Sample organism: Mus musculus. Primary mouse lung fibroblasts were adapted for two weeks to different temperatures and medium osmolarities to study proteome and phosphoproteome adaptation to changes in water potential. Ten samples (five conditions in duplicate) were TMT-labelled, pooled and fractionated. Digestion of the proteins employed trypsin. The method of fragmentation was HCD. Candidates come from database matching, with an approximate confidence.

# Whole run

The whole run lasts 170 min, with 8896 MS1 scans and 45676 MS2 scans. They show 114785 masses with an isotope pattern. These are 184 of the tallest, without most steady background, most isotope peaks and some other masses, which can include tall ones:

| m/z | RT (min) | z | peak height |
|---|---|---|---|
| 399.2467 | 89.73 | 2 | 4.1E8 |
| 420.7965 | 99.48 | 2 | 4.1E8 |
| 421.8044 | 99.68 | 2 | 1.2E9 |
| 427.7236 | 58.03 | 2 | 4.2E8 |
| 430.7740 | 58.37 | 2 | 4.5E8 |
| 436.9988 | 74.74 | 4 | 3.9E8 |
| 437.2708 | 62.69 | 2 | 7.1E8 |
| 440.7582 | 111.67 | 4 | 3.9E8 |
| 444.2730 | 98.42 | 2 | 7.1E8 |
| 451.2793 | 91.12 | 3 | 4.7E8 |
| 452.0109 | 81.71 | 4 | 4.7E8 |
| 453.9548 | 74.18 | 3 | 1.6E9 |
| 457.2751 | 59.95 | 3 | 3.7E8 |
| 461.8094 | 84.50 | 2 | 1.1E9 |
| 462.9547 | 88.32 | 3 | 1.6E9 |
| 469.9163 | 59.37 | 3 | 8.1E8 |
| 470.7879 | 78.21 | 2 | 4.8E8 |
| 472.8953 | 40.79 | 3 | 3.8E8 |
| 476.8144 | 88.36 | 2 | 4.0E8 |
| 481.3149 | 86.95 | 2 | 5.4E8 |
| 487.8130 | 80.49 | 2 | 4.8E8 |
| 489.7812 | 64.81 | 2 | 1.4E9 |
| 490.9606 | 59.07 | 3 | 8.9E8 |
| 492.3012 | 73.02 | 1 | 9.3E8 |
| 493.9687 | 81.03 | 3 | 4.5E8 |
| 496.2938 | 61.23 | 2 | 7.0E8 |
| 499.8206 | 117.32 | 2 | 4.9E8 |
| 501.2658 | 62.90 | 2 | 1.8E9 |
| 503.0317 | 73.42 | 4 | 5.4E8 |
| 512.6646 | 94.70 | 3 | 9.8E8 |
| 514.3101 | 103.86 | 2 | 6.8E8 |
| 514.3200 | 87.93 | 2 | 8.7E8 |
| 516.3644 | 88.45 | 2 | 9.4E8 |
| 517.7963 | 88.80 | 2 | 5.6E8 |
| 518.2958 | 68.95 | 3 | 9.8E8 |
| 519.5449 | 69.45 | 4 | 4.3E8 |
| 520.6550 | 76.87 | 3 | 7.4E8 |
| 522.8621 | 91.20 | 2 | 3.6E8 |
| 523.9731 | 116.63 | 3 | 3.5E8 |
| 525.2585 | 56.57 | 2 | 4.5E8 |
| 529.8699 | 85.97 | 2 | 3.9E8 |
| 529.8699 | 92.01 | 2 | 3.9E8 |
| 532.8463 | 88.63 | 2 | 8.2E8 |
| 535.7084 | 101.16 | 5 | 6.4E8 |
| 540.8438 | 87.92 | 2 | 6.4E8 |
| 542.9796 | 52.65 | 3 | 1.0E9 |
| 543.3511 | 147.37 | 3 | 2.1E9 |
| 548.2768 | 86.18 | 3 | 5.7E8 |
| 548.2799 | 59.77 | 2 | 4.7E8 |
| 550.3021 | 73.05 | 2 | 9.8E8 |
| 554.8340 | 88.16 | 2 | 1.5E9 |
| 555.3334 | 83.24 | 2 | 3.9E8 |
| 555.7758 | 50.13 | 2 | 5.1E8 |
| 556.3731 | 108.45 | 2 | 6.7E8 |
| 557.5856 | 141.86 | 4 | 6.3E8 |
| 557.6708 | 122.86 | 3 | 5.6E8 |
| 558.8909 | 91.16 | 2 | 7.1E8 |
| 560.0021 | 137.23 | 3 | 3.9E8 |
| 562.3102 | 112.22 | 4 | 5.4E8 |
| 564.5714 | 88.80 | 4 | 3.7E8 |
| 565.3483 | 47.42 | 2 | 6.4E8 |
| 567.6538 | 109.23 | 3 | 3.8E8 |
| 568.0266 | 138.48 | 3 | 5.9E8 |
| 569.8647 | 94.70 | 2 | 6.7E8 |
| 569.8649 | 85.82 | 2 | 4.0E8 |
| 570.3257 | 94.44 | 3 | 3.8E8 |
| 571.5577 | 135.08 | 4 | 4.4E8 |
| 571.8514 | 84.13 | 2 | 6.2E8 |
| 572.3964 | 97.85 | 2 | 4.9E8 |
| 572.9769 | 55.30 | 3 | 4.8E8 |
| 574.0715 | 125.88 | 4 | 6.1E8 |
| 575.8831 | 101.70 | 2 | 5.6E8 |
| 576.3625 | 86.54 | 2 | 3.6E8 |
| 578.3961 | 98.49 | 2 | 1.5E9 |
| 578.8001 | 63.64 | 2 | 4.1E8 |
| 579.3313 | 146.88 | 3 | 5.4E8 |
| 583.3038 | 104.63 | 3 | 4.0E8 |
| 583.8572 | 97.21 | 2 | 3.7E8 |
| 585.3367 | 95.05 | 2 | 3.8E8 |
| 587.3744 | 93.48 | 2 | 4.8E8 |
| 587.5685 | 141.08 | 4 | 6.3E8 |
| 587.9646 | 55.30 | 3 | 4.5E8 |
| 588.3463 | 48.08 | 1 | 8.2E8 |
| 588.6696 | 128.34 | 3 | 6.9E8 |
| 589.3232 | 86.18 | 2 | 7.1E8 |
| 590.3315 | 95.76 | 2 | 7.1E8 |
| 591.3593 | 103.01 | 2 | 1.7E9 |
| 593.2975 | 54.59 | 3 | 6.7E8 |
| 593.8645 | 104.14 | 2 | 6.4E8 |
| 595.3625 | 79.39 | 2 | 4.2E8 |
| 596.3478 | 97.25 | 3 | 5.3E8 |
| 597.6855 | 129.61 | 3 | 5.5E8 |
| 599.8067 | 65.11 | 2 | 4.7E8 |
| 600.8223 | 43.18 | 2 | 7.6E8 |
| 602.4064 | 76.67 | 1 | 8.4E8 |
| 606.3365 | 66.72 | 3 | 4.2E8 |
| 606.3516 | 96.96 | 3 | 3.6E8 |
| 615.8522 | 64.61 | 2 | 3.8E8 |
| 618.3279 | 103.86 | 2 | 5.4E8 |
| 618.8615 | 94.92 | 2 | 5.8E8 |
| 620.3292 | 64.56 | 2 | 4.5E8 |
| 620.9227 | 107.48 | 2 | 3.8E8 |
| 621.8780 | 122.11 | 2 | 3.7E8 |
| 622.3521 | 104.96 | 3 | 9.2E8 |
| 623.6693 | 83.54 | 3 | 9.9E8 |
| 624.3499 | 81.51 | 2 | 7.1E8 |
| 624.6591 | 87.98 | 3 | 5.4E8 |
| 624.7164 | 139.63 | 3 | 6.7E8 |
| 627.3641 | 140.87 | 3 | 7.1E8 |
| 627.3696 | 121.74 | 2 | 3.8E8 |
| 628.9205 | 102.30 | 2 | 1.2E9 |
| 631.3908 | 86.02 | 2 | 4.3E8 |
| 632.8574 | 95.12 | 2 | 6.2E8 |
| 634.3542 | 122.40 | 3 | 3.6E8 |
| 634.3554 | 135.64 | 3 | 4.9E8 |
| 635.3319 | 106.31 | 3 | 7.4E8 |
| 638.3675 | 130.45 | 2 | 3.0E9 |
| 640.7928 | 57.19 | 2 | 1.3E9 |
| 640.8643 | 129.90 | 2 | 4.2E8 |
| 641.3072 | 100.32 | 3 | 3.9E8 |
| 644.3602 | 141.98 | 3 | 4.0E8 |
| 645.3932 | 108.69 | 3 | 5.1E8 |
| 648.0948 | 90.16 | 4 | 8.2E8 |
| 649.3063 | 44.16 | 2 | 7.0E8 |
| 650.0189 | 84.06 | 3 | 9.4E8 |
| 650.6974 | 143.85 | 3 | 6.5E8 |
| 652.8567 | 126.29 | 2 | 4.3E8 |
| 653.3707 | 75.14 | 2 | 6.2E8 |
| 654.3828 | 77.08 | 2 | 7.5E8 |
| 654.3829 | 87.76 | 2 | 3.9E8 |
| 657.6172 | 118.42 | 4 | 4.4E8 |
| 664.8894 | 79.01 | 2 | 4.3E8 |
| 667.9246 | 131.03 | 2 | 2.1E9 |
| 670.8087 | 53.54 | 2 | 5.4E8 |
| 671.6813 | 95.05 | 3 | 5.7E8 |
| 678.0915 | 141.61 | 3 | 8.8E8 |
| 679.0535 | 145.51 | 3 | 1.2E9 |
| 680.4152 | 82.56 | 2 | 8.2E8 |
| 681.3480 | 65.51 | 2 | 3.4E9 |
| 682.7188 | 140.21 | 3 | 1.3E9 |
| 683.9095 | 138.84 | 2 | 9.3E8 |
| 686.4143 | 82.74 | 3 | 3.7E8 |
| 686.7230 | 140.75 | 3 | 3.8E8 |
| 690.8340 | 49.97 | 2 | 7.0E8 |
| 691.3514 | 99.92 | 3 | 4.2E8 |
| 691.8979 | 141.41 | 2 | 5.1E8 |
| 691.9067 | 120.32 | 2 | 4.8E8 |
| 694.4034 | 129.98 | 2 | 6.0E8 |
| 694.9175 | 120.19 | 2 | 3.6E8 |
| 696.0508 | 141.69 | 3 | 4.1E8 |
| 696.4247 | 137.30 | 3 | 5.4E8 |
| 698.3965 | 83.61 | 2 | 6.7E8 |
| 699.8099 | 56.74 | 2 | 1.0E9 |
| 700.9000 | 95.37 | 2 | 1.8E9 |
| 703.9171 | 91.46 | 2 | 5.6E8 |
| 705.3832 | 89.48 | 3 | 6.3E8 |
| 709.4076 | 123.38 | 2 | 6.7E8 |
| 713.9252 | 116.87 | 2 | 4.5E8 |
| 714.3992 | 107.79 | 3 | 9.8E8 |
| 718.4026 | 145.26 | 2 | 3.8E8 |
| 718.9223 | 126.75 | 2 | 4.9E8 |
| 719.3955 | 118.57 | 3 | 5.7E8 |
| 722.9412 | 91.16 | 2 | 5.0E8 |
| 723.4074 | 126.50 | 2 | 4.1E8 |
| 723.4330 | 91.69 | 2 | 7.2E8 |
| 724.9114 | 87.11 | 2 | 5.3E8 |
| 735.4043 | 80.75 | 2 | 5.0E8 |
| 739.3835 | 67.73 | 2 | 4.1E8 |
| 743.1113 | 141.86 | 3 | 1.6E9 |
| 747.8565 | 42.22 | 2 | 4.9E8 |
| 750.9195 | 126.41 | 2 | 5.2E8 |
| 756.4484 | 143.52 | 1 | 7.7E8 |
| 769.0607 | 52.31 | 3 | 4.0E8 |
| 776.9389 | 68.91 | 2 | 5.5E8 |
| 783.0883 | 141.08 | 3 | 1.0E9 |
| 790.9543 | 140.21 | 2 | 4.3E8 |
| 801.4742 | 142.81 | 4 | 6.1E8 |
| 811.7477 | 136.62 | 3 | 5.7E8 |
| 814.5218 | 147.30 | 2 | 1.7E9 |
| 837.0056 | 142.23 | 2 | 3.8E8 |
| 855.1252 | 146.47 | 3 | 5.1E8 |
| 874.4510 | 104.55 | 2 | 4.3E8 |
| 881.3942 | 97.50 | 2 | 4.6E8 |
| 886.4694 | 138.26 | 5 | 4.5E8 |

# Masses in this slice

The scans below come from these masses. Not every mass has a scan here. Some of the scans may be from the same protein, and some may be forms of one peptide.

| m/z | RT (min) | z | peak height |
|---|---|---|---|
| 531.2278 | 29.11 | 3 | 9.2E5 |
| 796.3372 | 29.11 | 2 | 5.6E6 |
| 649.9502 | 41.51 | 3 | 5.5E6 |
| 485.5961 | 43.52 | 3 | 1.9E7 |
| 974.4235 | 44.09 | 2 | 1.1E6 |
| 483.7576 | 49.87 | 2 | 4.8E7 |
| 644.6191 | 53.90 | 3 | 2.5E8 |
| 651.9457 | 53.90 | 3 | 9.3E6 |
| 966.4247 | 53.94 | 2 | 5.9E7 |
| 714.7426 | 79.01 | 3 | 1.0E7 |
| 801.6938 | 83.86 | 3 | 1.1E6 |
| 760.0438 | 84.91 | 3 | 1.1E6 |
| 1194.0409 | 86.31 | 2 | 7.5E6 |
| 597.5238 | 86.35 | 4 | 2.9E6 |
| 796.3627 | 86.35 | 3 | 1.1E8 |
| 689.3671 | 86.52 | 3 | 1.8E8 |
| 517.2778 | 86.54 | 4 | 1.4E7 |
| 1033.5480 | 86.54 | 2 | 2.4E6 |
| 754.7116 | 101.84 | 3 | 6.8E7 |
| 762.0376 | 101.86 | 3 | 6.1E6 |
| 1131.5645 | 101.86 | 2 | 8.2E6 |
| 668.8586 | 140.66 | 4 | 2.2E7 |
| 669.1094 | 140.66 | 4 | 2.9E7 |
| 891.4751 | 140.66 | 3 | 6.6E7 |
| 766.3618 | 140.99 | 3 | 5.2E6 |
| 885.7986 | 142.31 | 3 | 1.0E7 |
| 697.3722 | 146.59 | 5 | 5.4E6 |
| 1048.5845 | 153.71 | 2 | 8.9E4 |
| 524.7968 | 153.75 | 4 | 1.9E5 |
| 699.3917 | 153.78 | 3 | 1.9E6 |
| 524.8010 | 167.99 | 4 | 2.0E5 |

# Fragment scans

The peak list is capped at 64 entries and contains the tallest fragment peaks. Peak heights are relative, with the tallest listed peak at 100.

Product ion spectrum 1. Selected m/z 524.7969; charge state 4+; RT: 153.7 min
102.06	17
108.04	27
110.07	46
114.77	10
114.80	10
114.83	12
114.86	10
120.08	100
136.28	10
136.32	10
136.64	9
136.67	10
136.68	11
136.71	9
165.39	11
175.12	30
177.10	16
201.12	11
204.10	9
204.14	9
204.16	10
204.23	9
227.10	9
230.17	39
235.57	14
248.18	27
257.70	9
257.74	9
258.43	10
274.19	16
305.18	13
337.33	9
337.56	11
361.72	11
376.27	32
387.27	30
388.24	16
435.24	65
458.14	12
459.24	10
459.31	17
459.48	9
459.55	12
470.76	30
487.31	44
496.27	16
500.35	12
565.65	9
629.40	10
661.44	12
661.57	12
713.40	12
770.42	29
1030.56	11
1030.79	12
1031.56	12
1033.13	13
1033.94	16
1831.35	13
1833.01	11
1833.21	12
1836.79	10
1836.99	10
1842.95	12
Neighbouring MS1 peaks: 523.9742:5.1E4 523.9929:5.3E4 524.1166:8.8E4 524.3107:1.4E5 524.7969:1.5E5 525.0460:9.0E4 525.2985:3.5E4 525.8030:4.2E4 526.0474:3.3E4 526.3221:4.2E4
Match: (tmt)-EHLLM(ox)ALADLDELLVR
Assignment confidence: confident
Peak annotations: imm E = 102.06; imm H = 110.07; y1 = 175.12; cleaved tag = 230.17; y2 = 274.19; b3²⁺ = 305.18; b4²⁺ = 361.72; y3 = 387.27; b5²⁺ = 435.24; b6²⁺ = 470.76; b2 = 496.27; y4 = 500.35; y5 = 629.40

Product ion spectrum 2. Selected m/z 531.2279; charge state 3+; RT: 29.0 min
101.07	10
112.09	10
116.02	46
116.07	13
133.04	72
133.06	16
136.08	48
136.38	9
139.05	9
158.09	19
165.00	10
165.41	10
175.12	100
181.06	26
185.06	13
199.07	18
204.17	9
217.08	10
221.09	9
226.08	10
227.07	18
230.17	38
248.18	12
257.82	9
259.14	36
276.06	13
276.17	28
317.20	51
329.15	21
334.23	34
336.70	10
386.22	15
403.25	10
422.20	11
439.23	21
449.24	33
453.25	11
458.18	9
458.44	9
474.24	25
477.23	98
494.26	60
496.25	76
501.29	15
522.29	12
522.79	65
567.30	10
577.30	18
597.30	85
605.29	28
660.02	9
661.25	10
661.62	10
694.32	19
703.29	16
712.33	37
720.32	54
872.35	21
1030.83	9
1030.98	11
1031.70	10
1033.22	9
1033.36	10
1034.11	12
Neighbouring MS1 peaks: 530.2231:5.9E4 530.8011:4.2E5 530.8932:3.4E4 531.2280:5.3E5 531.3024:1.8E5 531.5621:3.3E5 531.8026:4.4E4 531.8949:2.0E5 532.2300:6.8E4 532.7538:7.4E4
Match: (tmt)-SC(cam)QDC(cam)DTGYTR
Assignment confidence: confident
Peak annotations: imm Q = 101.07; imm R-NH3 = 112.09; imm C(cam) = 133.04; imm Y = 136.08; y1-NH3 = 158.09; y1 = 175.12; internal-DT-H2O = 199.07; internal-DT = 217.08; internal-GY = 221.09; cleaved tag = 230.17; y2-NH3 = 259.14; internal-DC(cam) = 276.06; y2 = 276.17; b1 = 317.20; y3-NH3 = 422.20; y3 = 439.23; a2 = 449.24; b2 = 477.23; y4 = 496.25; a3 = 577.30; y5 = 597.30; b3 = 605.29; y6-H2O = 694.32; b4-NH3 = 703.29; y6 = 712.33; b4 = 720.32; y7 = 872.35

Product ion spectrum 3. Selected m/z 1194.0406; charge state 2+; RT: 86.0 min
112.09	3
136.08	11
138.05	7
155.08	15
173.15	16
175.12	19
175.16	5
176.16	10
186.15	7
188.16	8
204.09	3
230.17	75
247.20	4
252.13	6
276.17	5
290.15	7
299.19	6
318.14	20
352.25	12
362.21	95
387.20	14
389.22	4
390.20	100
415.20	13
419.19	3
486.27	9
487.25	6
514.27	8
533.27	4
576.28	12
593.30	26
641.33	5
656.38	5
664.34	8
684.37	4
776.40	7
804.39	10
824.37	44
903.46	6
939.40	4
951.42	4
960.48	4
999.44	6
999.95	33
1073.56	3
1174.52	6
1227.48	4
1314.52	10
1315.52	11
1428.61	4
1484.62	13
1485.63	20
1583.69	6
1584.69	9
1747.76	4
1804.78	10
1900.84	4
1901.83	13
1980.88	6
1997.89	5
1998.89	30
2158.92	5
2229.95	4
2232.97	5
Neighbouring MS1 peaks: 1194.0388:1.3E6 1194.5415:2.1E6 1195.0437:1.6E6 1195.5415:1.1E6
Match: (tmt)-C(cam)PPGYVGLSC(cam)QDC(cam)APGYTR
Assignment confidence: confident
Peak annotations: imm R-NH3 = 112.09; imm Y = 136.08; internal-PG = 155.08; y1 = 175.12; cleaved tag = 230.17; internal-PPG = 252.13; y2 = 276.17; internal-PGY = 318.14; a1 = 362.21; b1 = 390.20; internal-PPGY = 415.20; internal-PGYT = 419.19; internal-PPGYV = 514.27; y5-NH3 = 576.28; y5 = 593.30; b4 = 641.33; y6 = 664.34; a5 = 776.40; b5 = 804.39; y7 = 824.37; b6 = 903.46; y8 = 939.40; b7 = 960.48; y18²⁺ = 999.44; b8 = 1073.56; y10 = 1227.48; y11 = 1314.52; y11 iso1 = 1315.52; y13 = 1484.62; y13 iso1 = 1485.63; y14 = 1583.69; y14 iso1 = 1584.69; y17 = 1900.84; y18 = 1997.89

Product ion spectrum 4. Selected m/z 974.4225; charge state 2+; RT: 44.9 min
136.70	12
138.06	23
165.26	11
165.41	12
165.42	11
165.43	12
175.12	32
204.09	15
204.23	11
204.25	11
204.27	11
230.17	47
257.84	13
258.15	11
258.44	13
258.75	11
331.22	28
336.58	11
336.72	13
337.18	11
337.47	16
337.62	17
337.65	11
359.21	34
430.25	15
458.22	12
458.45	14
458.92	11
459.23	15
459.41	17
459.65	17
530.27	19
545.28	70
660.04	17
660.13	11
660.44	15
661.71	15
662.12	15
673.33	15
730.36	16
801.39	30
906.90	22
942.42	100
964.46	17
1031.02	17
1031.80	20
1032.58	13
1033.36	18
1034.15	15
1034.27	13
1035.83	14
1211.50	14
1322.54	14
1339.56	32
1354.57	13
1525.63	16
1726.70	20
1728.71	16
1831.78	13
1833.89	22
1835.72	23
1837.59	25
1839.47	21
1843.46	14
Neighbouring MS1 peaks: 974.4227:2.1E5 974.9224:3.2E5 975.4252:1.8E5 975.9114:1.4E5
Match: (tmt)-EADQGAYTC(cam)EAM(ox)NSR
Assignment confidence: confident
Peak annotations: y1 = 175.12; cleaved tag = 230.17; a1 = 331.22; b1 = 359.21; b2 = 430.25; y4-CH4SO = 459.23; y5-CH4SO = 530.27; b3 = 545.28; b4 = 673.33; b5 = 730.36; b6 = 801.39; prec-CH4SO²⁺ = 942.42; b7 = 964.46; y11-CH4SO = 1211.50; y12-CH4SO = 1339.56; b10 = 1354.57; y14-CH4SO = 1525.63

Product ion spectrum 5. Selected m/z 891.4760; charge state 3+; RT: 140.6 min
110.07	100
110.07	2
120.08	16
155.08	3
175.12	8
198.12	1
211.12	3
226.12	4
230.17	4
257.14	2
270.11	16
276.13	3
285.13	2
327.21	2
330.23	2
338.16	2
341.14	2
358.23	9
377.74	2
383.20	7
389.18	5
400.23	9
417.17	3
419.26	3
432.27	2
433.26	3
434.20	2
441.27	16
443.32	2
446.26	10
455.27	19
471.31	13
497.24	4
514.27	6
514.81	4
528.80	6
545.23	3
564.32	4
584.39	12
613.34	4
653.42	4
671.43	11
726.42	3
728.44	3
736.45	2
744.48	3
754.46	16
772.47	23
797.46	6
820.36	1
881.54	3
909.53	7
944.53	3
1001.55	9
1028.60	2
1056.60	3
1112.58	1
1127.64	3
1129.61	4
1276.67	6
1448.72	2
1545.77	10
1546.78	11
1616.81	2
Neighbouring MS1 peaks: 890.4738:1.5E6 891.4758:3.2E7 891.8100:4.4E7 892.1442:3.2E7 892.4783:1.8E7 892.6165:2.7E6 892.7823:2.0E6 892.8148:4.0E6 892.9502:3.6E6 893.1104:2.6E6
Match: (tmt)-QLISTHFAPGDFQGFALVNPQR
Assignment confidence: confident
Peak annotations: imm H = 110.07; imm F = 120.08; internal-PG = 155.08; y1 = 175.12; internal-PQ-CO = 198.12; internal-PQ = 226.12; cleaved tag = 230.17; internal-HF-CO = 257.14; internal-PGD = 270.11; internal-FQ = 276.13; internal-HF = 285.13; a1 = 330.23; internal-APGD = 341.14; b1 = 358.23; y3-NH3 = 383.20; y3 = 400.23; internal-PGDF = 417.17; a2 = 443.32; b6-H2O²⁺ = 446.26; b6²⁺ = 455.27; b2 = 471.31; y4-NH3 = 497.24; y4 = 514.27; b7²⁺ = 528.80; internal-PGDFQ = 545.23; b8²⁺ = 564.32; b3 = 584.39; y5 = 613.34; b4-H2O = 653.42; b4 = 671.43; y6 = 726.42; a5 = 744.48; b5-H2O = 754.46; b5 = 772.47; y7 = 797.46; a6 = 881.54; b6 = 909.53; y8 = 944.53; y9 = 1001.55; a7 = 1028.60; b7 = 1056.60; y10-NH3 = 1112.58; b8 = 1127.64; y10 = 1129.61; y11 = 1276.67; y13 = 1448.72; y14 = 1545.77; y14 iso1 = 1546.78; y15 = 1616.81

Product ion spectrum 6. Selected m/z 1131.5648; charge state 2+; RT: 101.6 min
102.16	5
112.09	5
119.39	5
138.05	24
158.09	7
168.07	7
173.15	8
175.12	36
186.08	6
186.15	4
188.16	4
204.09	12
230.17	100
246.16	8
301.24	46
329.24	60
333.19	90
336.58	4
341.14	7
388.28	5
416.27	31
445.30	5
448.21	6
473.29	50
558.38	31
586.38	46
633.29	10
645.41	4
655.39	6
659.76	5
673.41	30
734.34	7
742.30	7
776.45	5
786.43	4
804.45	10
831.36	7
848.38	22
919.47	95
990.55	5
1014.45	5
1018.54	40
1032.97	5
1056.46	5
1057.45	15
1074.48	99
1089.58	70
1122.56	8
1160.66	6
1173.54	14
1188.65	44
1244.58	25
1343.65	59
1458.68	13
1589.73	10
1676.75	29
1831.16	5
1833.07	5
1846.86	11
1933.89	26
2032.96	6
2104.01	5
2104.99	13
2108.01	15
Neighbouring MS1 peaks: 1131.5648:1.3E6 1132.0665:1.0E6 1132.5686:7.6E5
Match: (tmt)-VSGISMDVAVPENTGQDSAR
Assignment confidence: confident
Peak annotations: imm R-NH3 = 112.09; y1-NH3 = 158.09; y1 = 175.12; cleaved tag = 230.17; y2 = 246.16; a1 = 301.24; b1 = 329.24; y3 = 333.19; internal-PEN = 341.14; a2 = 388.28; b2 = 416.27; a3 = 445.30; y4 = 448.21; b3 = 473.29; a4 = 558.38; b4 = 586.38; y6 = 633.29; a5 = 645.41; b5-H2O = 655.39; b5 = 673.41; y7 = 734.34; a6 = 776.45; b6-H2O = 786.43; b6 = 804.45; y8-NH3 = 831.36; y8 = 848.38; b7 = 919.47; a8 = 990.55; b8 = 1018.54; y10-H2O = 1056.46; y10-NH3 = 1057.45; y10 = 1074.48; b9 = 1089.58; prec-H2O²⁺ = 1122.56; a10 = 1160.66; y11 = 1173.54; b10 = 1188.65; y12 = 1244.58; y13 = 1343.65; y14 = 1458.68; y15 = 1589.73; y16 = 1676.75; y18 = 1846.86; y19 = 1933.89

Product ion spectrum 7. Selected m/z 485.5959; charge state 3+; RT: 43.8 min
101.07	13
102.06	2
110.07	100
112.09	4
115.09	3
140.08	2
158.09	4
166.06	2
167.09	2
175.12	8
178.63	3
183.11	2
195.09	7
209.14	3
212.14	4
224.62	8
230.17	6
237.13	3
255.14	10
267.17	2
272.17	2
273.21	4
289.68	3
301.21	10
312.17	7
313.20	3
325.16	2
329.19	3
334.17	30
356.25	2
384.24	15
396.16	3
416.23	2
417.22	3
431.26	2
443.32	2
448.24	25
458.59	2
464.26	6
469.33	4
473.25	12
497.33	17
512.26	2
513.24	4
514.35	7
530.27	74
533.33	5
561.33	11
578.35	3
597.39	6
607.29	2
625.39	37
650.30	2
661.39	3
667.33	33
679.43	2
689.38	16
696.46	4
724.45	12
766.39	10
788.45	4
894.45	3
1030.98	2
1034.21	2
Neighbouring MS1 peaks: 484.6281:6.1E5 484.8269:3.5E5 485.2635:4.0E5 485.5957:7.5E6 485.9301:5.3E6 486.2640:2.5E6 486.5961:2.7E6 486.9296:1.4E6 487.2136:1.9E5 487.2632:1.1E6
Match: (tmt)-AM(ox)LQVHGGSGPR
Assignment confidence: confident
Peak annotations: imm Q = 101.07; imm H = 110.07; imm R-NH3 = 112.09; y1-NH3 = 158.09; internal-HG-CO = 167.09; y1 = 175.12; internal-HG = 195.09; internal-VH-CO = 209.14; cleaved tag = 230.17; internal-VH = 237.13; y2-NH3 = 255.14; y2 = 272.17; a1 = 273.21; b1 = 301.21; y3-NH3 = 312.17; y7-H2O²⁺ = 325.16; y3 = 329.19; y7²⁺ = 334.17; b2-CH4SO = 384.24; y4 = 416.23; b2 = 448.24; prec-CH4SO³⁺ = 464.26; y5 = 473.25; b3-CH4SO = 497.33; y6-H2O = 512.26; y6-NH3 = 513.24; y6 = 530.27; a3 = 533.33; b3 = 561.33; b4-CH4SO = 625.39; y7-NH3 = 650.30; a4 = 661.39; y7 = 667.33; b4 = 689.38; b5-CH4SO = 724.45; y8 = 766.39; b5 = 788.45; y9 = 894.45

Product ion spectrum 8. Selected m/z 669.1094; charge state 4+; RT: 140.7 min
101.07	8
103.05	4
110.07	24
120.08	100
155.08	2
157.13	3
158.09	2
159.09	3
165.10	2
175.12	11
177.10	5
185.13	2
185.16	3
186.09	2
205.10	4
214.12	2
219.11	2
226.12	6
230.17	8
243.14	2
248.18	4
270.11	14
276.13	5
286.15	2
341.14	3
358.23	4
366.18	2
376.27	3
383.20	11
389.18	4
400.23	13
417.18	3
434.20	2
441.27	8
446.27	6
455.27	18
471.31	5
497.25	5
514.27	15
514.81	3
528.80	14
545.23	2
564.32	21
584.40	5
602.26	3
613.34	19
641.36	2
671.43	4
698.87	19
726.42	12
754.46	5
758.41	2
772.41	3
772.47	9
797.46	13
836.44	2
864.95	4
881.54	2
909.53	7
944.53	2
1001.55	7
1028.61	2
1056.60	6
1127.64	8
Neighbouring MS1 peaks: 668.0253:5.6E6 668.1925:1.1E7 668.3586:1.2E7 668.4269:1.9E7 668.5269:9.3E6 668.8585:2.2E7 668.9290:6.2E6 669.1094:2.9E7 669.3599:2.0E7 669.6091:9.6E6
Match: (tmt)-QLISTHFAPGDFQGFALVNPQR via the M+1 peak
Assignment confidence: confident
Peak annotations: imm Q = 101.07; imm H = 110.07; imm F = 120.08; internal-PG = 155.08; internal-AL-CO = 157.13; y1-NH3 = 158.09; y1 = 175.12; internal-GF-CO = 177.10; internal-AL = 185.13; internal-QG = 186.09; internal-GF = 205.10; internal-VN = 214.12; internal-FA = 219.11; internal-PQ = 226.12; cleaved tag = 230.17; internal-PGD = 270.11; internal-FQ = 276.13; y2-NH3 = 286.15; internal-APGD = 341.14; b1 = 358.23; y3-NH3 = 383.20; y3 = 400.23; internal-PGDF = 417.18; b6-H2O²⁺ = 446.27; b6²⁺ = 455.27; b2 = 471.31; y4-NH3 = 497.25; y4 = 514.27; b7²⁺ = 528.80; internal-PGDFQ = 545.23; b8²⁺ = 564.32; b3 = 584.40; internal-PGDFQG = 602.26; y5 = 613.34; b10²⁺ = 641.36; b4 = 671.43; b11²⁺ = 698.87; y6 = 726.42; b5-H2O = 754.46; b12²⁺ = 772.41; b5 = 772.47; y7 = 797.46; b13²⁺ = 836.44; b14²⁺ = 864.95; a6 = 881.54; b6 = 909.53; y8 = 944.53; y9 = 1001.55; a7 = 1028.61; b7 = 1056.60; b8 = 1127.64

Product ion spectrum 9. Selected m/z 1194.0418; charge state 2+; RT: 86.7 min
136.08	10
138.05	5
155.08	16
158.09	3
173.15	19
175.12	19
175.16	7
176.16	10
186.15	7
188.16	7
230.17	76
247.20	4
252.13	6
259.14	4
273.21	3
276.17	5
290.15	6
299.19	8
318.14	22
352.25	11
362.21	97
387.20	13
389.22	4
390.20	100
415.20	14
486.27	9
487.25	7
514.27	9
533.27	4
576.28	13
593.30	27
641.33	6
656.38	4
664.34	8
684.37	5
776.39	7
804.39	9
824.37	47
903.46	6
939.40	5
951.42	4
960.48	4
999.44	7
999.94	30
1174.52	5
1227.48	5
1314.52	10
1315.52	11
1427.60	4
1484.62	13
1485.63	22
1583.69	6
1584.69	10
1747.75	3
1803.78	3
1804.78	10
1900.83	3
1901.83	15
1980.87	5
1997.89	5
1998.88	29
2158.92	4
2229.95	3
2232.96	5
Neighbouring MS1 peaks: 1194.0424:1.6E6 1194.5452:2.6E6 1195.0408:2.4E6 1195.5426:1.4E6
Same precursor as scan 3. Recurring here: scan 3's y8, y10, y11, y13, y14, y17, y18 and y18²⁺.
Match: (tmt)-C(cam)PPGYVGLSC(cam)QDC(cam)APGYTR
Assignment confidence: confident
Peak annotations: imm Y = 136.08; internal-PG = 155.08; y1-NH3 = 158.09; y1 = 175.12; cleaved tag = 230.17; internal-PPG = 252.13; y2-NH3 = 259.14; y2 = 276.17; internal-PGY = 318.14; a1 = 362.21; b1 = 390.20; internal-PPGY = 415.20; b2 = 487.25; internal-PPGYV = 514.27; y5-NH3 = 576.28; y5 = 593.30; b4 = 641.33; y6 = 664.34; a5 = 776.39; b5 = 804.39; y7 = 824.37; b6 = 903.46; y8 = 939.40; b7 = 960.48; y18²⁺ = 999.44; y10 = 1227.48; y11 = 1314.52; y11 iso1 = 1315.52; y12 = 1427.60; y13 = 1484.62; y13 iso1 = 1485.63; y14 = 1583.69; y14 iso1 = 1584.69; y16 = 1803.78; y17 = 1900.83; y18-NH3 = 1980.87; y18 = 1997.89

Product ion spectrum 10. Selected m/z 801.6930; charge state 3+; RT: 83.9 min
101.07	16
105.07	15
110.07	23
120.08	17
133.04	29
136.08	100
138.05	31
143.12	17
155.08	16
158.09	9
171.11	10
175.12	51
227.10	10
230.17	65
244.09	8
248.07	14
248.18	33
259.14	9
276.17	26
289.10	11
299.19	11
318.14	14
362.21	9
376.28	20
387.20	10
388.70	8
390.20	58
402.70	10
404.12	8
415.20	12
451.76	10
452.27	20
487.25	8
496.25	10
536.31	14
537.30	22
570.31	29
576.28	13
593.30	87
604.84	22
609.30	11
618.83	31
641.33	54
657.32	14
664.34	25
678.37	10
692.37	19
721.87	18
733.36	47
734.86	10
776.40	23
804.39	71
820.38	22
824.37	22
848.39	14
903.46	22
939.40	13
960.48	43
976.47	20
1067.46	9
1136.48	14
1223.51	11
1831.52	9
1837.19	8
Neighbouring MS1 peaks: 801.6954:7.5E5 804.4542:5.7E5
Match: no reliable match

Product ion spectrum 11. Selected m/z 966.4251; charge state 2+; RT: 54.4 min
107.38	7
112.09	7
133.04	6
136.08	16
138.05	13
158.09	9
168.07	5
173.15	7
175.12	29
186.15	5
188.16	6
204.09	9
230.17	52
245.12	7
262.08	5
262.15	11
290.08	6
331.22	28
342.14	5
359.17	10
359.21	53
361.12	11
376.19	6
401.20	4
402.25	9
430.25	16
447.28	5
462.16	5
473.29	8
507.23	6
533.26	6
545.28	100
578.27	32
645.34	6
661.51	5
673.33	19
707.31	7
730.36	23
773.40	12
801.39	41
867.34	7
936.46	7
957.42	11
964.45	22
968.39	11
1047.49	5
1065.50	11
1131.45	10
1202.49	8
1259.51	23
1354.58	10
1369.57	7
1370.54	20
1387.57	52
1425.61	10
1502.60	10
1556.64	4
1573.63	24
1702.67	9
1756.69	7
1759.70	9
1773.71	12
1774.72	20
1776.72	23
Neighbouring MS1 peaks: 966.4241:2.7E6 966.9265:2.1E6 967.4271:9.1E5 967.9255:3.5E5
Relative to scan 4, the neutral mass is about 15.99 Da lighter. Shared peaks include scan 4's b2, b3, b4, b5, b6, b7, b10 and y1.
Match: (tmt)-EADQGAYTC(cam)EAMNSR
Assignment confidence: confident
Peak annotations: imm R-NH3 = 112.09; imm C(cam) = 133.04; imm Y = 136.08; y1-NH3 = 158.09; y1 = 175.12; cleaved tag = 230.17; y2-NH3 = 245.12; internal-TC(cam) = 262.08; y2 = 262.15; internal-C(cam)E = 290.08; a1 = 331.22; y3-NH3 = 359.17; b1 = 359.21; internal-C(cam)EA = 361.12; y3 = 376.19; a2 = 402.25; b2 = 430.25; internal-TC(cam)EA = 462.16; y4 = 507.23; b3 = 545.28; y5 = 578.27; a4 = 645.34; b4 = 673.33; y6 = 707.31; b5 = 730.36; a6 = 773.40; b6 = 801.39; y7 = 867.34; a7 = 936.46; prec-H2O²⁺ = 957.42; b7 = 964.45; y8 = 968.39; b8-H2O = 1047.49; b8 = 1065.50; y9 = 1131.45; y10 = 1202.49; y11 = 1259.51; b10 = 1354.58; y12-H2O = 1369.57; y12-NH3 = 1370.54; y12 = 1387.57; b11 = 1425.61; y13 = 1502.60; b12 = 1556.64; y14 = 1573.63

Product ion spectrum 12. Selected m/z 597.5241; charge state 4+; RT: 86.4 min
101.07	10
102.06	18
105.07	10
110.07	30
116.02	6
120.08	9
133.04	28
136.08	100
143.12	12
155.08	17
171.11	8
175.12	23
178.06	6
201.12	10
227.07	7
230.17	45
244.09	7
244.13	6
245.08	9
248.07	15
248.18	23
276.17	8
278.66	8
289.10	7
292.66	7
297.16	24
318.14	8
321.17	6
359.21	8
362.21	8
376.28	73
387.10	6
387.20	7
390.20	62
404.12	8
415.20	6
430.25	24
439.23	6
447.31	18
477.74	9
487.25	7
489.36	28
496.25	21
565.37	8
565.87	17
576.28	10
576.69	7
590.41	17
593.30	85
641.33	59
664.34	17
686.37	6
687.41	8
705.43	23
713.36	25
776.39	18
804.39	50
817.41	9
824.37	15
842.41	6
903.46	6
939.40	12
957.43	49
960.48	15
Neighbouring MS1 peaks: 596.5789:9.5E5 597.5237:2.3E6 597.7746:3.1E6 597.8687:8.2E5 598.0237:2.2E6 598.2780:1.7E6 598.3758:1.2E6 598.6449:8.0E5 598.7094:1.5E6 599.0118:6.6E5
Same neutral mass as scan 3, at another charge and at about the same time. Shared peaks include that scan's b6, b7, y1, y2, y5, y6, y7 and y8.
Match: (tmt)-C(cam)PPGYVGLSC(cam)QDC(cam)APGYTR
Assignment confidence: confident
Peak annotations: imm Q = 101.07; imm C(cam) = 133.04; imm Y = 136.08; internal-GL-CO = 143.12; internal-PG = 155.08; internal-GL = 171.11; y1 = 175.12; internal-LS = 201.12; cleaved tag = 230.17; internal-QD = 244.09; internal-SC(cam) = 248.07; y2 = 276.17; internal-C(cam)Q = 289.10; y5²⁺ = 297.16; internal-PGY = 318.14; a1 = 362.21; b1 = 390.20; internal-C(cam)QD = 404.12; internal-PPGY = 415.20; y3 = 439.23; b2 = 487.25; y4 = 496.25; y5-NH3 = 576.28; y5 = 593.30; b4 = 641.33; y6 = 664.34; a5 = 776.39; b5 = 804.39; y7 = 824.37; b6 = 903.46; y8 = 939.40; b7 = 960.48

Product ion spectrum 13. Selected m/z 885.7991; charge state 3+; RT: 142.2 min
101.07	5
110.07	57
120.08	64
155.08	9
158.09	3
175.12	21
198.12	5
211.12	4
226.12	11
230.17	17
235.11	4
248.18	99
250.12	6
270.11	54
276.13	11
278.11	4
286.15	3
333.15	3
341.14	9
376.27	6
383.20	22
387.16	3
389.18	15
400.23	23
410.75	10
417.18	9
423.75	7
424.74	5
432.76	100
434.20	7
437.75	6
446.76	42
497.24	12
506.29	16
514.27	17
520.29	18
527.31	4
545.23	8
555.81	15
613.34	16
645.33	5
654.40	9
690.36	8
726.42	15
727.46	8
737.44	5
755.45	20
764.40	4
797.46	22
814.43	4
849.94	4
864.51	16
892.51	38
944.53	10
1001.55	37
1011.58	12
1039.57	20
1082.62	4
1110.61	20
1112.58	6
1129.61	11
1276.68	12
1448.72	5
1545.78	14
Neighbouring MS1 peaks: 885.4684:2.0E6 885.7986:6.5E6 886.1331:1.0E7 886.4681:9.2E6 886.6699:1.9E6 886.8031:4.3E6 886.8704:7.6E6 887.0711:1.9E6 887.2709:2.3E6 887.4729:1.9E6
Against scan 5, the neutral mass is about 17.03 Da lighter. Recurring here: that scan's y6, y7, y8, y9, y10, y11, y13 and y14. Moved by the same mass, divided by the ion's charge: scan 5's b4 to 654.40, b5 to 755.45, b6 to 892.51, b6²⁺ to 446.76, b7 to 1039.57.
Match: (tmt)-Q(-nh3)LISTHFAPGDFQGFALVNPQR
Assignment confidence: likely
Peak annotations: imm Q = 101.07; imm H = 110.07; imm F = 120.08; internal-PG = 155.08; y1-NH3 = 158.09; y1 = 175.12; internal-PQ-CO = 198.12; internal-PQ = 226.12; cleaved tag = 230.17; internal-PGD = 270.11; internal-FQ = 276.13; y2-NH3 = 286.15; internal-FQG = 333.15; internal-APGD = 341.14; y3-NH3 = 383.20; y3 = 400.23; internal-PGDF = 417.18; b6-H2O²⁺ = 437.75; b6²⁺ = 446.76; y4-NH3 = 497.24; y4 = 514.27; b7²⁺ = 520.29; internal-PGDFQ = 545.23; b8²⁺ = 555.81; y5 = 613.34; b4 = 654.40; b11²⁺ = 690.36; y6 = 726.42; a5 = 727.46; b5-H2O = 737.44; b5 = 755.45; y7 = 797.46; a6 = 864.51; b6 = 892.51; y8 = 944.53; y9 = 1001.55; a7 = 1011.58; b7 = 1039.57; a8 = 1082.62; b8 = 1110.61; y10-NH3 = 1112.58; y10 = 1129.61; y11 = 1276.68; y13 = 1448.72; y14 = 1545.78

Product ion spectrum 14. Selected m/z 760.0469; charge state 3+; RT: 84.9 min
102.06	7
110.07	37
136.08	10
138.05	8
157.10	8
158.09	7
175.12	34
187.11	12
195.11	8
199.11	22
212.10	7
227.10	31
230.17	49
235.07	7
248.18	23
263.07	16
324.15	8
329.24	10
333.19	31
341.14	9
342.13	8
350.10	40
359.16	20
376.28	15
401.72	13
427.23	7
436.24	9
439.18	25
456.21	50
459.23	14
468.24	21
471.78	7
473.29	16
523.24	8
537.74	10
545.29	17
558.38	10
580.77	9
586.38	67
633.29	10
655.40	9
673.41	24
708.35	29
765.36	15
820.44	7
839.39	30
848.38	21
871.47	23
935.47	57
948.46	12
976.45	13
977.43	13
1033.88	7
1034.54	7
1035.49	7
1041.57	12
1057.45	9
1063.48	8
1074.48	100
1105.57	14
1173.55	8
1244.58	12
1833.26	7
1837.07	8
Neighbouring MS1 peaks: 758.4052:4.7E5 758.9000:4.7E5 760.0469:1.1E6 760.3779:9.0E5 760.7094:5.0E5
Compared with scan 6, this peptide measures about 16.00 Da heavier. Recurring here: that scan's b5, y1, y3, y6, y8, y10, y11 and y12. Moved by the same mass: that scan's b6 to 820.44, b7 to 935.47, b8 to 1034.54, b9 to 1105.57.
Match: (tmt)-VSGISM(ox)DVAVPENTGQDSAR
Assignment confidence: confident
Peak annotations: imm E = 102.06; y1-NH3 = 158.09; y1 = 175.12; internal-PE-CO = 199.11; internal-PE = 227.10; cleaved tag = 230.17; internal-SM(ox) = 235.07; internal-M(ox)D = 263.07; b1 = 329.24; y3 = 333.19; internal-PEN = 341.14; internal-SM(ox)D = 350.10; b3 = 473.29; y10²⁺ = 537.74; a4 = 558.38; b4 = 586.38; y6 = 633.29; b5-H2O = 655.40; b5 = 673.41; b6 = 820.44; y8 = 848.38; b7-CH4SO = 871.47; b7 = 935.47; y9 = 977.43; b8 = 1034.54; b9-CH4SO = 1041.57; y10-NH3 = 1057.45; y10 = 1074.48; b9 = 1105.57; y11 = 1173.55; y12 = 1244.58

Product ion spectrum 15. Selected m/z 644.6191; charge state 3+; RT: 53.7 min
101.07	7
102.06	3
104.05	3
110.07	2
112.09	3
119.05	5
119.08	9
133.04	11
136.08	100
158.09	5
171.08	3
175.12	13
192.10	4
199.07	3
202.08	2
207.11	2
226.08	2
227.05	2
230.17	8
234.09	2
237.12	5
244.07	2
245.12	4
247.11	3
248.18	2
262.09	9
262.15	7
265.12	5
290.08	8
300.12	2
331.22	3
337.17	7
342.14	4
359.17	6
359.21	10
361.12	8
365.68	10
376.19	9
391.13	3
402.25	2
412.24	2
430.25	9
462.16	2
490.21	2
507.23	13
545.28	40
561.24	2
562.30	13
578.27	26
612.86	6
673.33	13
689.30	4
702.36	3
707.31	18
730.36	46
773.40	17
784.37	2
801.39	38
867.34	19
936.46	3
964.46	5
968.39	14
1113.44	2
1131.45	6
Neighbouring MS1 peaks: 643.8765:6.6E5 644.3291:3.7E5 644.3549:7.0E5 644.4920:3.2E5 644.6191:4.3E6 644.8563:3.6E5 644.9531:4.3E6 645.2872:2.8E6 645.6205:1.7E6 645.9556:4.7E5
The same neutral mass as scan 11, at another charge. Recurring here: scan 11's y2, y3, y4, y5, y6, y7, y8 and y9.
Match: (tmt)-EADQGAYTC(cam)EAMNSR
Assignment confidence: confident
Peak annotations: imm Q = 101.07; imm E = 102.06; imm M = 104.05; imm R-NH3 = 112.09; imm C(cam) = 133.04; imm Y = 136.08; y1-NH3 = 158.09; y1 = 175.12; internal-NS = 202.08; cleaved tag = 230.17; internal-TC(cam)-CO = 234.09; internal-YT-CO = 237.12; internal-TC(cam)-H2O = 244.07; y2-NH3 = 245.12; internal-YT-H2O = 247.11; internal-TC(cam) = 262.09; y2 = 262.15; internal-YT = 265.12; internal-C(cam)E = 290.08; a1 = 331.22; y3-NH3 = 359.17; b1 = 359.21; internal-C(cam)EA = 361.12; y3 = 376.19; internal-TC(cam)E = 391.13; a2 = 402.25; b2-H2O = 412.24; b2 = 430.25; internal-TC(cam)EA = 462.16; y4-NH3 = 490.21; y4 = 507.23; b3 = 545.28; y5-NH3 = 561.24; y5 = 578.27; b4 = 673.33; y6-H2O = 689.30; a5 = 702.36; y6 = 707.31; b5 = 730.36; a6 = 773.40; b6-NH3 = 784.37; b6 = 801.39; y7 = 867.34; a7 = 936.46; b7 = 964.46; y8 = 968.39; y9-H2O = 1113.44; y9 = 1131.45

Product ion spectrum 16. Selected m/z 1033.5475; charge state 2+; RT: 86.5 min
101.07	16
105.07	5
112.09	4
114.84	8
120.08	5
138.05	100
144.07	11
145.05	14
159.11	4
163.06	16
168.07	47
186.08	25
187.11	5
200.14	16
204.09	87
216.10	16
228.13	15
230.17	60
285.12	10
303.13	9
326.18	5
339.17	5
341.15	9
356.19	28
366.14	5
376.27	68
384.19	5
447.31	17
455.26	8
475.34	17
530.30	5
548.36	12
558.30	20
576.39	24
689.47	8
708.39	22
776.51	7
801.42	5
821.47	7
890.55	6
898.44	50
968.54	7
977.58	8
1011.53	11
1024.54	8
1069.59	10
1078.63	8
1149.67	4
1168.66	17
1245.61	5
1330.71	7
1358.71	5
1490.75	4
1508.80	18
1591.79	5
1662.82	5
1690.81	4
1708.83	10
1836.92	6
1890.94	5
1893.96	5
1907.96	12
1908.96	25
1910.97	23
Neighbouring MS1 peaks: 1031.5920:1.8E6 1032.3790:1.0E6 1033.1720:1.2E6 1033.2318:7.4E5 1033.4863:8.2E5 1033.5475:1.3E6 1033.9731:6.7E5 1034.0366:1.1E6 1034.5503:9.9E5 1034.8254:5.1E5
Match: SQSVRPGADVTFIC(cam)TAK(tmt)
Assignment confidence: confident
Peak annotations: imm Q = 101.07; imm R-NH3 = 112.09; imm F = 120.08; b2 = 216.10; cleaved tag = 230.17; b3-H2O = 285.12; b3 = 303.13; internal-PGAD = 341.15; y1 = 376.27; b4-H2O = 384.19; y2 = 447.31; a5 = 530.30; y3 = 548.36; b5 = 558.30; y4 = 708.39; y5 = 821.47; b9 = 898.44; y6 = 968.54; prec-H2O²⁺ = 1024.54; y7 = 1069.59; y8 = 1168.66; b12 = 1245.61; a13 = 1330.71; b13 = 1358.71; y12 = 1508.80; a16 = 1662.82; b16 = 1690.81

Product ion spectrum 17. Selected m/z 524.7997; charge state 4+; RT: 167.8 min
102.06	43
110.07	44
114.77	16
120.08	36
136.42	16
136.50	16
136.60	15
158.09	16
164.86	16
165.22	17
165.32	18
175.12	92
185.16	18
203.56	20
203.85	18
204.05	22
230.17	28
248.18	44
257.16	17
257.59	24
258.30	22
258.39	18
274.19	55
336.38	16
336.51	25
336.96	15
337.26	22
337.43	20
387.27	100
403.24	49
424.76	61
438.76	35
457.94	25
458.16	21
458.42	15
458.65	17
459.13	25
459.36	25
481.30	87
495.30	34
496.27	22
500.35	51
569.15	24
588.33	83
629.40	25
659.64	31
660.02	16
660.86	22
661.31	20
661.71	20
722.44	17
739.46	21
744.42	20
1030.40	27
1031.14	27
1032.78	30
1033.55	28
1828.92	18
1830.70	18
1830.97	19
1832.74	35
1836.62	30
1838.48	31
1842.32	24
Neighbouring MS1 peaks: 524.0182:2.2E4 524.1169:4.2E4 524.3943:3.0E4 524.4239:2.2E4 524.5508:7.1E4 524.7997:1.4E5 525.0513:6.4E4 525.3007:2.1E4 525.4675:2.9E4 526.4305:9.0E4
The same precursor as scan 1, but 14 min later. Recurring here: that scan's b2, y1, y2, y3, y4 and y5.
Match: (tmt)-EHLLM(ox)ALADLDELLVR
Assignment confidence: probable
Peak annotations: imm E = 102.06; imm H = 110.07; y1-NH3 = 158.09; y1 = 175.12; cleaved tag = 230.17; y2-NH3 = 257.16; y2 = 274.19; y3 = 387.27; b2 = 496.27; y4 = 500.35; y5 = 629.40; b4 = 722.44; y6 = 744.42

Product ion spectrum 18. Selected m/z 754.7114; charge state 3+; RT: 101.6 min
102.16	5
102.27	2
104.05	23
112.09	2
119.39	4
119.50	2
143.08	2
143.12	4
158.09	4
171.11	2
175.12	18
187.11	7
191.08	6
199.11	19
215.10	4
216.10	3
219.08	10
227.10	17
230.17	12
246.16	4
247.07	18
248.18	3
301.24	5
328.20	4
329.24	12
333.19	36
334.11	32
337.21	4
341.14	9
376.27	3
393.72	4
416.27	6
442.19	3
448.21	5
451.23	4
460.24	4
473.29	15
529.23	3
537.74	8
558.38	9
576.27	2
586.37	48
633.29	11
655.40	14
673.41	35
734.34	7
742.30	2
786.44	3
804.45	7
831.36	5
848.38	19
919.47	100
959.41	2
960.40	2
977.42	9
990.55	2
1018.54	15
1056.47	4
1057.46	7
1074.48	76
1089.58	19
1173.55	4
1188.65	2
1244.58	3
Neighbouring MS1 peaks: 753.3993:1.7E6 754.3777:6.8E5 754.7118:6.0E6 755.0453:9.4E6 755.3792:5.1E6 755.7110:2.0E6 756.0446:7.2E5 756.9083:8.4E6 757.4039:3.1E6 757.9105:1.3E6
Same neutral mass as scan 6, at another charge and at about the same time. Shared peaks include that scan's y3, y4, y6, y7, y8, y10, y11 and y12.
Match: (tmt)-VSGISMDVAVPENTGQDSAR
Assignment confidence: confident
Peak annotations: imm M = 104.05; imm R-NH3 = 112.09; internal-GI-CO = 143.12; y1-NH3 = 158.09; internal-GI = 171.11; y1 = 175.12; internal-DV-CO = 187.11; internal-SM-CO = 191.08; internal-PE-CO = 199.11; internal-DV = 215.10; y4-NH3²⁺ = 216.10; internal-SM = 219.08; internal-PE = 227.10; cleaved tag = 230.17; y2 = 246.16; internal-MD = 247.07; a1 = 301.24; b1 = 329.24; y3 = 333.19; internal-SMD = 334.11; internal-PEN = 341.14; b2 = 416.27; internal-PENT = 442.19; y4 = 448.21; b3 = 473.29; y10-NH3²⁺ = 529.23; y10²⁺ = 537.74; a4 = 558.38; y5 = 576.27; b4 = 586.37; y6 = 633.29; b5-H2O = 655.40; b5 = 673.41; y7 = 734.34; b6-H2O = 786.44; b6 = 804.45; y8-NH3 = 831.36; y8 = 848.38; b7 = 919.47; y9-H2O = 959.41; y9-NH3 = 960.40; y9 = 977.42; a8 = 990.55; b8 = 1018.54; y10-H2O = 1056.47; y10-NH3 = 1057.46; y10 = 1074.48; b9 = 1089.58; y11 = 1173.55; b10 = 1188.65; y12 = 1244.58

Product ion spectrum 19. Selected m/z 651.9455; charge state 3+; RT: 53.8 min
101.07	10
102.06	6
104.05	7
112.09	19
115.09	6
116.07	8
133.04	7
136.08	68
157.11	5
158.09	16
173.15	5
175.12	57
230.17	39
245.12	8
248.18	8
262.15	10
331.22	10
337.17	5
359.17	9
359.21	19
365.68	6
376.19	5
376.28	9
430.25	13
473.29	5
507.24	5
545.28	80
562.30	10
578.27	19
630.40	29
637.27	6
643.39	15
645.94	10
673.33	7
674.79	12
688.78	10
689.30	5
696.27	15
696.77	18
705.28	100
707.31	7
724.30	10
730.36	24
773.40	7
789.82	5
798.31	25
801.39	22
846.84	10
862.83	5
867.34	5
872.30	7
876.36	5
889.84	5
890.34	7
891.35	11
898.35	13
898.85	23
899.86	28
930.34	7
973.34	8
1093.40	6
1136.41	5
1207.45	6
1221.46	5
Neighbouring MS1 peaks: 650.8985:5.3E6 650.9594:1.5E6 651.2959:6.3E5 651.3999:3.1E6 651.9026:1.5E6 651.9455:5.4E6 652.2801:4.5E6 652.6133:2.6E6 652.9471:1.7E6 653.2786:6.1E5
Match: unknown

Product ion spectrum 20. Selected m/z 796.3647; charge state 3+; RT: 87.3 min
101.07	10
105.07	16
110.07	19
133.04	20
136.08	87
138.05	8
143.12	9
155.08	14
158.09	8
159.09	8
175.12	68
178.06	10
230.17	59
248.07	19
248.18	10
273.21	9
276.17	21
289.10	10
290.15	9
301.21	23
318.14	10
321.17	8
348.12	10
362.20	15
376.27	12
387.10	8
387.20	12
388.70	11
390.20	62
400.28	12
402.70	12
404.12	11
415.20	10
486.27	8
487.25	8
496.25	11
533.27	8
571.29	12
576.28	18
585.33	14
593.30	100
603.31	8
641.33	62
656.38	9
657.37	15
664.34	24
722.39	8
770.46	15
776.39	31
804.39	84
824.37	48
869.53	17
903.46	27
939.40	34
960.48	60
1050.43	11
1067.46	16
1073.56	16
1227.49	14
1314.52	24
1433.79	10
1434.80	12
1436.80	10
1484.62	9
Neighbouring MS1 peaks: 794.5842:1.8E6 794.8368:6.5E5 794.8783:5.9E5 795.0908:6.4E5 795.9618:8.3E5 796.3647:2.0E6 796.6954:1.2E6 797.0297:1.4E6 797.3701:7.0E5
Same neutral mass as scan 9, at another charge. Recurring here: that scan's y2, y5, y6, y7, y8, y10, y11 and y13.
Match: (tmt)-C(cam)PPGYVGLSC(cam)QDC(cam)APGYTR
Assignment confidence: confident
Peak annotations: imm Q = 101.07; imm C(cam) = 133.04; imm Y = 136.08; internal-PG = 155.08; y1-NH3 = 158.09; y1 = 175.12; cleaved tag = 230.17; internal-SC(cam) = 248.07; y2 = 276.17; internal-C(cam)Q = 289.10; internal-PGY = 318.14; a1 = 362.20; b1 = 390.20; internal-C(cam)QD = 404.12; internal-PPGY = 415.20; b2 = 487.25; y4 = 496.25; internal-PPGYVG = 571.29; y5-NH3 = 576.28; y5 = 593.30; b4 = 641.33; y6 = 664.34; a5 = 776.39; b5 = 804.39; y7 = 824.37; b6 = 903.46; y8 = 939.40; b7 = 960.48; y9-NH3 = 1050.43; y9 = 1067.46; b8 = 1073.56; y10 = 1227.49; y11 = 1314.52; y13 = 1484.62

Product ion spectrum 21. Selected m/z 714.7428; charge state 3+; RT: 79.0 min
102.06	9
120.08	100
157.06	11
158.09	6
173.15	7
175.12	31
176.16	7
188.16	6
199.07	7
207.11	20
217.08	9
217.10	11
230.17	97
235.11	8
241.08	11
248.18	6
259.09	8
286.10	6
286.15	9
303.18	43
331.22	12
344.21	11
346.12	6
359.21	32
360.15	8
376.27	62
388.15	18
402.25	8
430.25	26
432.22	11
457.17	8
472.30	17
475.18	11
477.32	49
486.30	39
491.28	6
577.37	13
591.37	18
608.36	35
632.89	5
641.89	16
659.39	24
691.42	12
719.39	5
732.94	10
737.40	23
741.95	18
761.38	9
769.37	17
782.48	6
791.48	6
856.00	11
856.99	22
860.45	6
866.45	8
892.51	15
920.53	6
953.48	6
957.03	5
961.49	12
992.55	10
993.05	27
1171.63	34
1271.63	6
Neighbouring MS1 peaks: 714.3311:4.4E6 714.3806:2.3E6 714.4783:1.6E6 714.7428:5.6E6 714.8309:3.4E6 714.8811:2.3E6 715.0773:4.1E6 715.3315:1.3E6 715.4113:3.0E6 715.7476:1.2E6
Match: (tmt)-EAPSK(tmt)PITVTVEEQR
Assignment confidence: confident
Peak annotations: imm E = 102.06; y1-NH3 = 158.09; y1 = 175.12; cleaved tag = 230.17; y2-NH3 = 286.15; y2 = 303.18; a1 = 331.22; b1 = 359.21; a2 = 402.25; b2 = 430.25; y3 = 432.22; b5²⁺ = 486.30; b7²⁺ = 591.37; b8-H2O²⁺ = 632.89; b8²⁺ = 641.89; b9²⁺ = 691.42; b10-H2O²⁺ = 732.94; b10²⁺ = 741.95; y6 = 761.38; b11-H2O²⁺ = 782.48; b11²⁺ = 791.48; b12²⁺ = 856.00; y13²⁺ = 856.99; y7 = 860.45; y14²⁺ = 892.51; b13²⁺ = 920.53; y8 = 961.49; y10 = 1171.63

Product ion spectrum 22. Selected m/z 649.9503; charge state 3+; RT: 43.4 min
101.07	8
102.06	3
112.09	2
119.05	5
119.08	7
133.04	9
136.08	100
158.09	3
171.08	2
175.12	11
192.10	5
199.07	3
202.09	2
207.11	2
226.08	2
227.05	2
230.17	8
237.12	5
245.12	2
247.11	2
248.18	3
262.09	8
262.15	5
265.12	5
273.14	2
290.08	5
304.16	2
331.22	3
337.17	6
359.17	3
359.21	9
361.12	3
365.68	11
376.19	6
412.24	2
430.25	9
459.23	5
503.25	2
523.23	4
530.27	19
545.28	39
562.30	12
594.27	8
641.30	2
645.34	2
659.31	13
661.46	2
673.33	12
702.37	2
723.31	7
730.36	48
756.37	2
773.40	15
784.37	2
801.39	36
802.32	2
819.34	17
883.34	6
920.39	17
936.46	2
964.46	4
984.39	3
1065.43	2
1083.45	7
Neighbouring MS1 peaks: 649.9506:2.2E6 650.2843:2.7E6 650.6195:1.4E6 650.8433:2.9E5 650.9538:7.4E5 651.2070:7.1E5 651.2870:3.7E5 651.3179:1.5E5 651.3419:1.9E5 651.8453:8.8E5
The same neutral mass as scan 4, at another charge. Recurring here: that scan's b1, b2, b3, b4, b5, b6, b7 and y1.
Match: (tmt)-EADQGAYTC(cam)EAM(ox)NSR
Assignment confidence: confident
Peak annotations: imm Q = 101.07; imm E = 102.06; imm R-NH3 = 112.09; imm C(cam) = 133.04; imm Y = 136.08; y1-NH3 = 158.09; y1 = 175.12; cleaved tag = 230.17; internal-YT-CO = 237.12; y2-NH3 = 245.12; internal-YT-H2O = 247.11; internal-TC(cam) = 262.09; y2 = 262.15; internal-YT = 265.12; internal-C(cam)E = 290.08; a1 = 331.22; y3-NH3 = 359.17; b1 = 359.21; internal-C(cam)EA = 361.12; y3 = 376.19; b2-H2O = 412.24; b2 = 430.25; y4-CH4SO = 459.23; y4 = 523.23; y5-CH4SO = 530.27; b3 = 545.28; y5 = 594.27; a4 = 645.34; y6-CH4SO = 659.31; b4 = 673.33; a5 = 702.37; y6 = 723.31; b5 = 730.36; a6 = 773.40; b6-NH3 = 784.37; b6 = 801.39; y7-CH4SO = 819.34; y7 = 883.34; y8-CH4SO = 920.39; a7 = 936.46; b7 = 964.46; y8 = 984.39; y9-CH4SO = 1083.45

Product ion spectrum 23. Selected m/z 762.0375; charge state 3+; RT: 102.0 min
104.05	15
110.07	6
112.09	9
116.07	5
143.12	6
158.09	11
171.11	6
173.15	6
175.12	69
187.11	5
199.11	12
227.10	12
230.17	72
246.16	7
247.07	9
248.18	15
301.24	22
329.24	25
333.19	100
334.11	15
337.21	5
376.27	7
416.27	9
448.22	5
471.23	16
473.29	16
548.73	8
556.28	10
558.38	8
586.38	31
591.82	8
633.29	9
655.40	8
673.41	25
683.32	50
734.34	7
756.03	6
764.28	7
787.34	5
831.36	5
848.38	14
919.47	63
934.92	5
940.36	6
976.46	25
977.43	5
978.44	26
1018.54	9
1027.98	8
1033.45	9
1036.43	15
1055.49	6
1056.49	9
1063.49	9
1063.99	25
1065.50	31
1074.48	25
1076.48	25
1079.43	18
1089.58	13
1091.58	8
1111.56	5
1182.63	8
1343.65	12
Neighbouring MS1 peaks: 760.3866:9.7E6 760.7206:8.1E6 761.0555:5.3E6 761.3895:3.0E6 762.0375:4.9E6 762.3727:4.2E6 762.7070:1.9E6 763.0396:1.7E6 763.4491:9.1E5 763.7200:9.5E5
Match: unknown

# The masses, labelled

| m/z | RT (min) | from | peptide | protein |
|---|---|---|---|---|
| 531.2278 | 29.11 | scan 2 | (tmt)-SC(cam)QDC(cam)DTGYTR | Hspg2 |
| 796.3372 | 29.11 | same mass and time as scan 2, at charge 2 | (tmt)-SC(cam)QDC(cam)DTGYTR | Hspg2 |
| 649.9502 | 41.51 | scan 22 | (tmt)-EADQGAYTC(cam)EAM(ox)NSR | Hspg2 |
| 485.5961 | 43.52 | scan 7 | (tmt)-AM(ox)LQVHGGSGPR | Hspg2 |
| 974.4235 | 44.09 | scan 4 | (tmt)-EADQGAYTC(cam)EAM(ox)NSR | Hspg2 |
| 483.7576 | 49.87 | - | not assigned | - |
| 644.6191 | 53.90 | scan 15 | (tmt)-EADQGAYTC(cam)EAMNSR | Hspg2 |
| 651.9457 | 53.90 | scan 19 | not assigned | - |
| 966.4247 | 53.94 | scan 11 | (tmt)-EADQGAYTC(cam)EAMNSR | Hspg2 |
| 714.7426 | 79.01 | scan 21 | (tmt)-EAPSK(tmt)PITVTVEEQR | Hspg2 |
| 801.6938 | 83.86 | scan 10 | not assigned | - |
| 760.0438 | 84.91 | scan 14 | (tmt)-VSGISM(ox)DVAVPENTGQDSAR | Hspg2 |
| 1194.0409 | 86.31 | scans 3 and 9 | (tmt)-C(cam)PPGYVGLSC(cam)QDC(cam)APGYTR | Hspg2 |
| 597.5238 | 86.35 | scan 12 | (tmt)-C(cam)PPGYVGLSC(cam)QDC(cam)APGYTR | Hspg2 |
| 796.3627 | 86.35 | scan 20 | (tmt)-C(cam)PPGYVGLSC(cam)QDC(cam)APGYTR | Hspg2 |
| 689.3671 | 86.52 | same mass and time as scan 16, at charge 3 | SQSVRPGADVTFIC(cam)TAK(tmt) | Hspg2 |
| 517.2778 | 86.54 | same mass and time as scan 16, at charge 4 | SQSVRPGADVTFIC(cam)TAK(tmt) | Hspg2 |
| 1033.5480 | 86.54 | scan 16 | SQSVRPGADVTFIC(cam)TAK(tmt) | Hspg2 |
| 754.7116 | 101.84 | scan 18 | (tmt)-VSGISMDVAVPENTGQDSAR | Hspg2 |
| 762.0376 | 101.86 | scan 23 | not assigned | - |
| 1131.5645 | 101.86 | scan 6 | (tmt)-VSGISMDVAVPENTGQDSAR | Hspg2 |
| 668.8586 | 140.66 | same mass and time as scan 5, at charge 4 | (tmt)-QLISTHFAPGDFQGFALVNPQR | Hspg2 |
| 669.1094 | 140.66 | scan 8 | (tmt)-QLISTHFAPGDFQGFALVNPQR via the M+1 peak | Hspg2 |
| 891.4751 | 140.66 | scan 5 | (tmt)-QLISTHFAPGDFQGFALVNPQR | Hspg2 |
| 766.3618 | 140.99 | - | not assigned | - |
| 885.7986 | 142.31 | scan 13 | (tmt)-Q(-nh3)LISTHFAPGDFQGFALVNPQR (uncertain) | Hspg2, if the peptide is right |
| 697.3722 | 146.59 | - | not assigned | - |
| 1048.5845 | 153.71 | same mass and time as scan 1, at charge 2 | (tmt)-EHLLM(ox)ALADLDELLVR | Hspg2 |
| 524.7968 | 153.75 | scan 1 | (tmt)-EHLLM(ox)ALADLDELLVR | Hspg2 |
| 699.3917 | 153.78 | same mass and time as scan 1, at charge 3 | (tmt)-EHLLM(ox)ALADLDELLVR | Hspg2 |
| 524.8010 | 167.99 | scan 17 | (tmt)-EHLLM(ox)ALADLDELLVR | Hspg2 |

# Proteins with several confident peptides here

- Scans 1, 2, 3, 4, 5, 6, 7, 8, 9, 11, 12, 14, 15, 16, 17, 18, 20, 21 and 22: 9 peptides of Basement membrane-specific heparan sulfate proteoglycan core protein (Hspg2, E9PZ16). These scans cover residues 471-485, 1102-1121, 1136-1146, 1342-1363, 1479-1494, 1532-1550, 1764-1795 and 1945-1956 of its 4383 residues. Scan 13 may belong here too.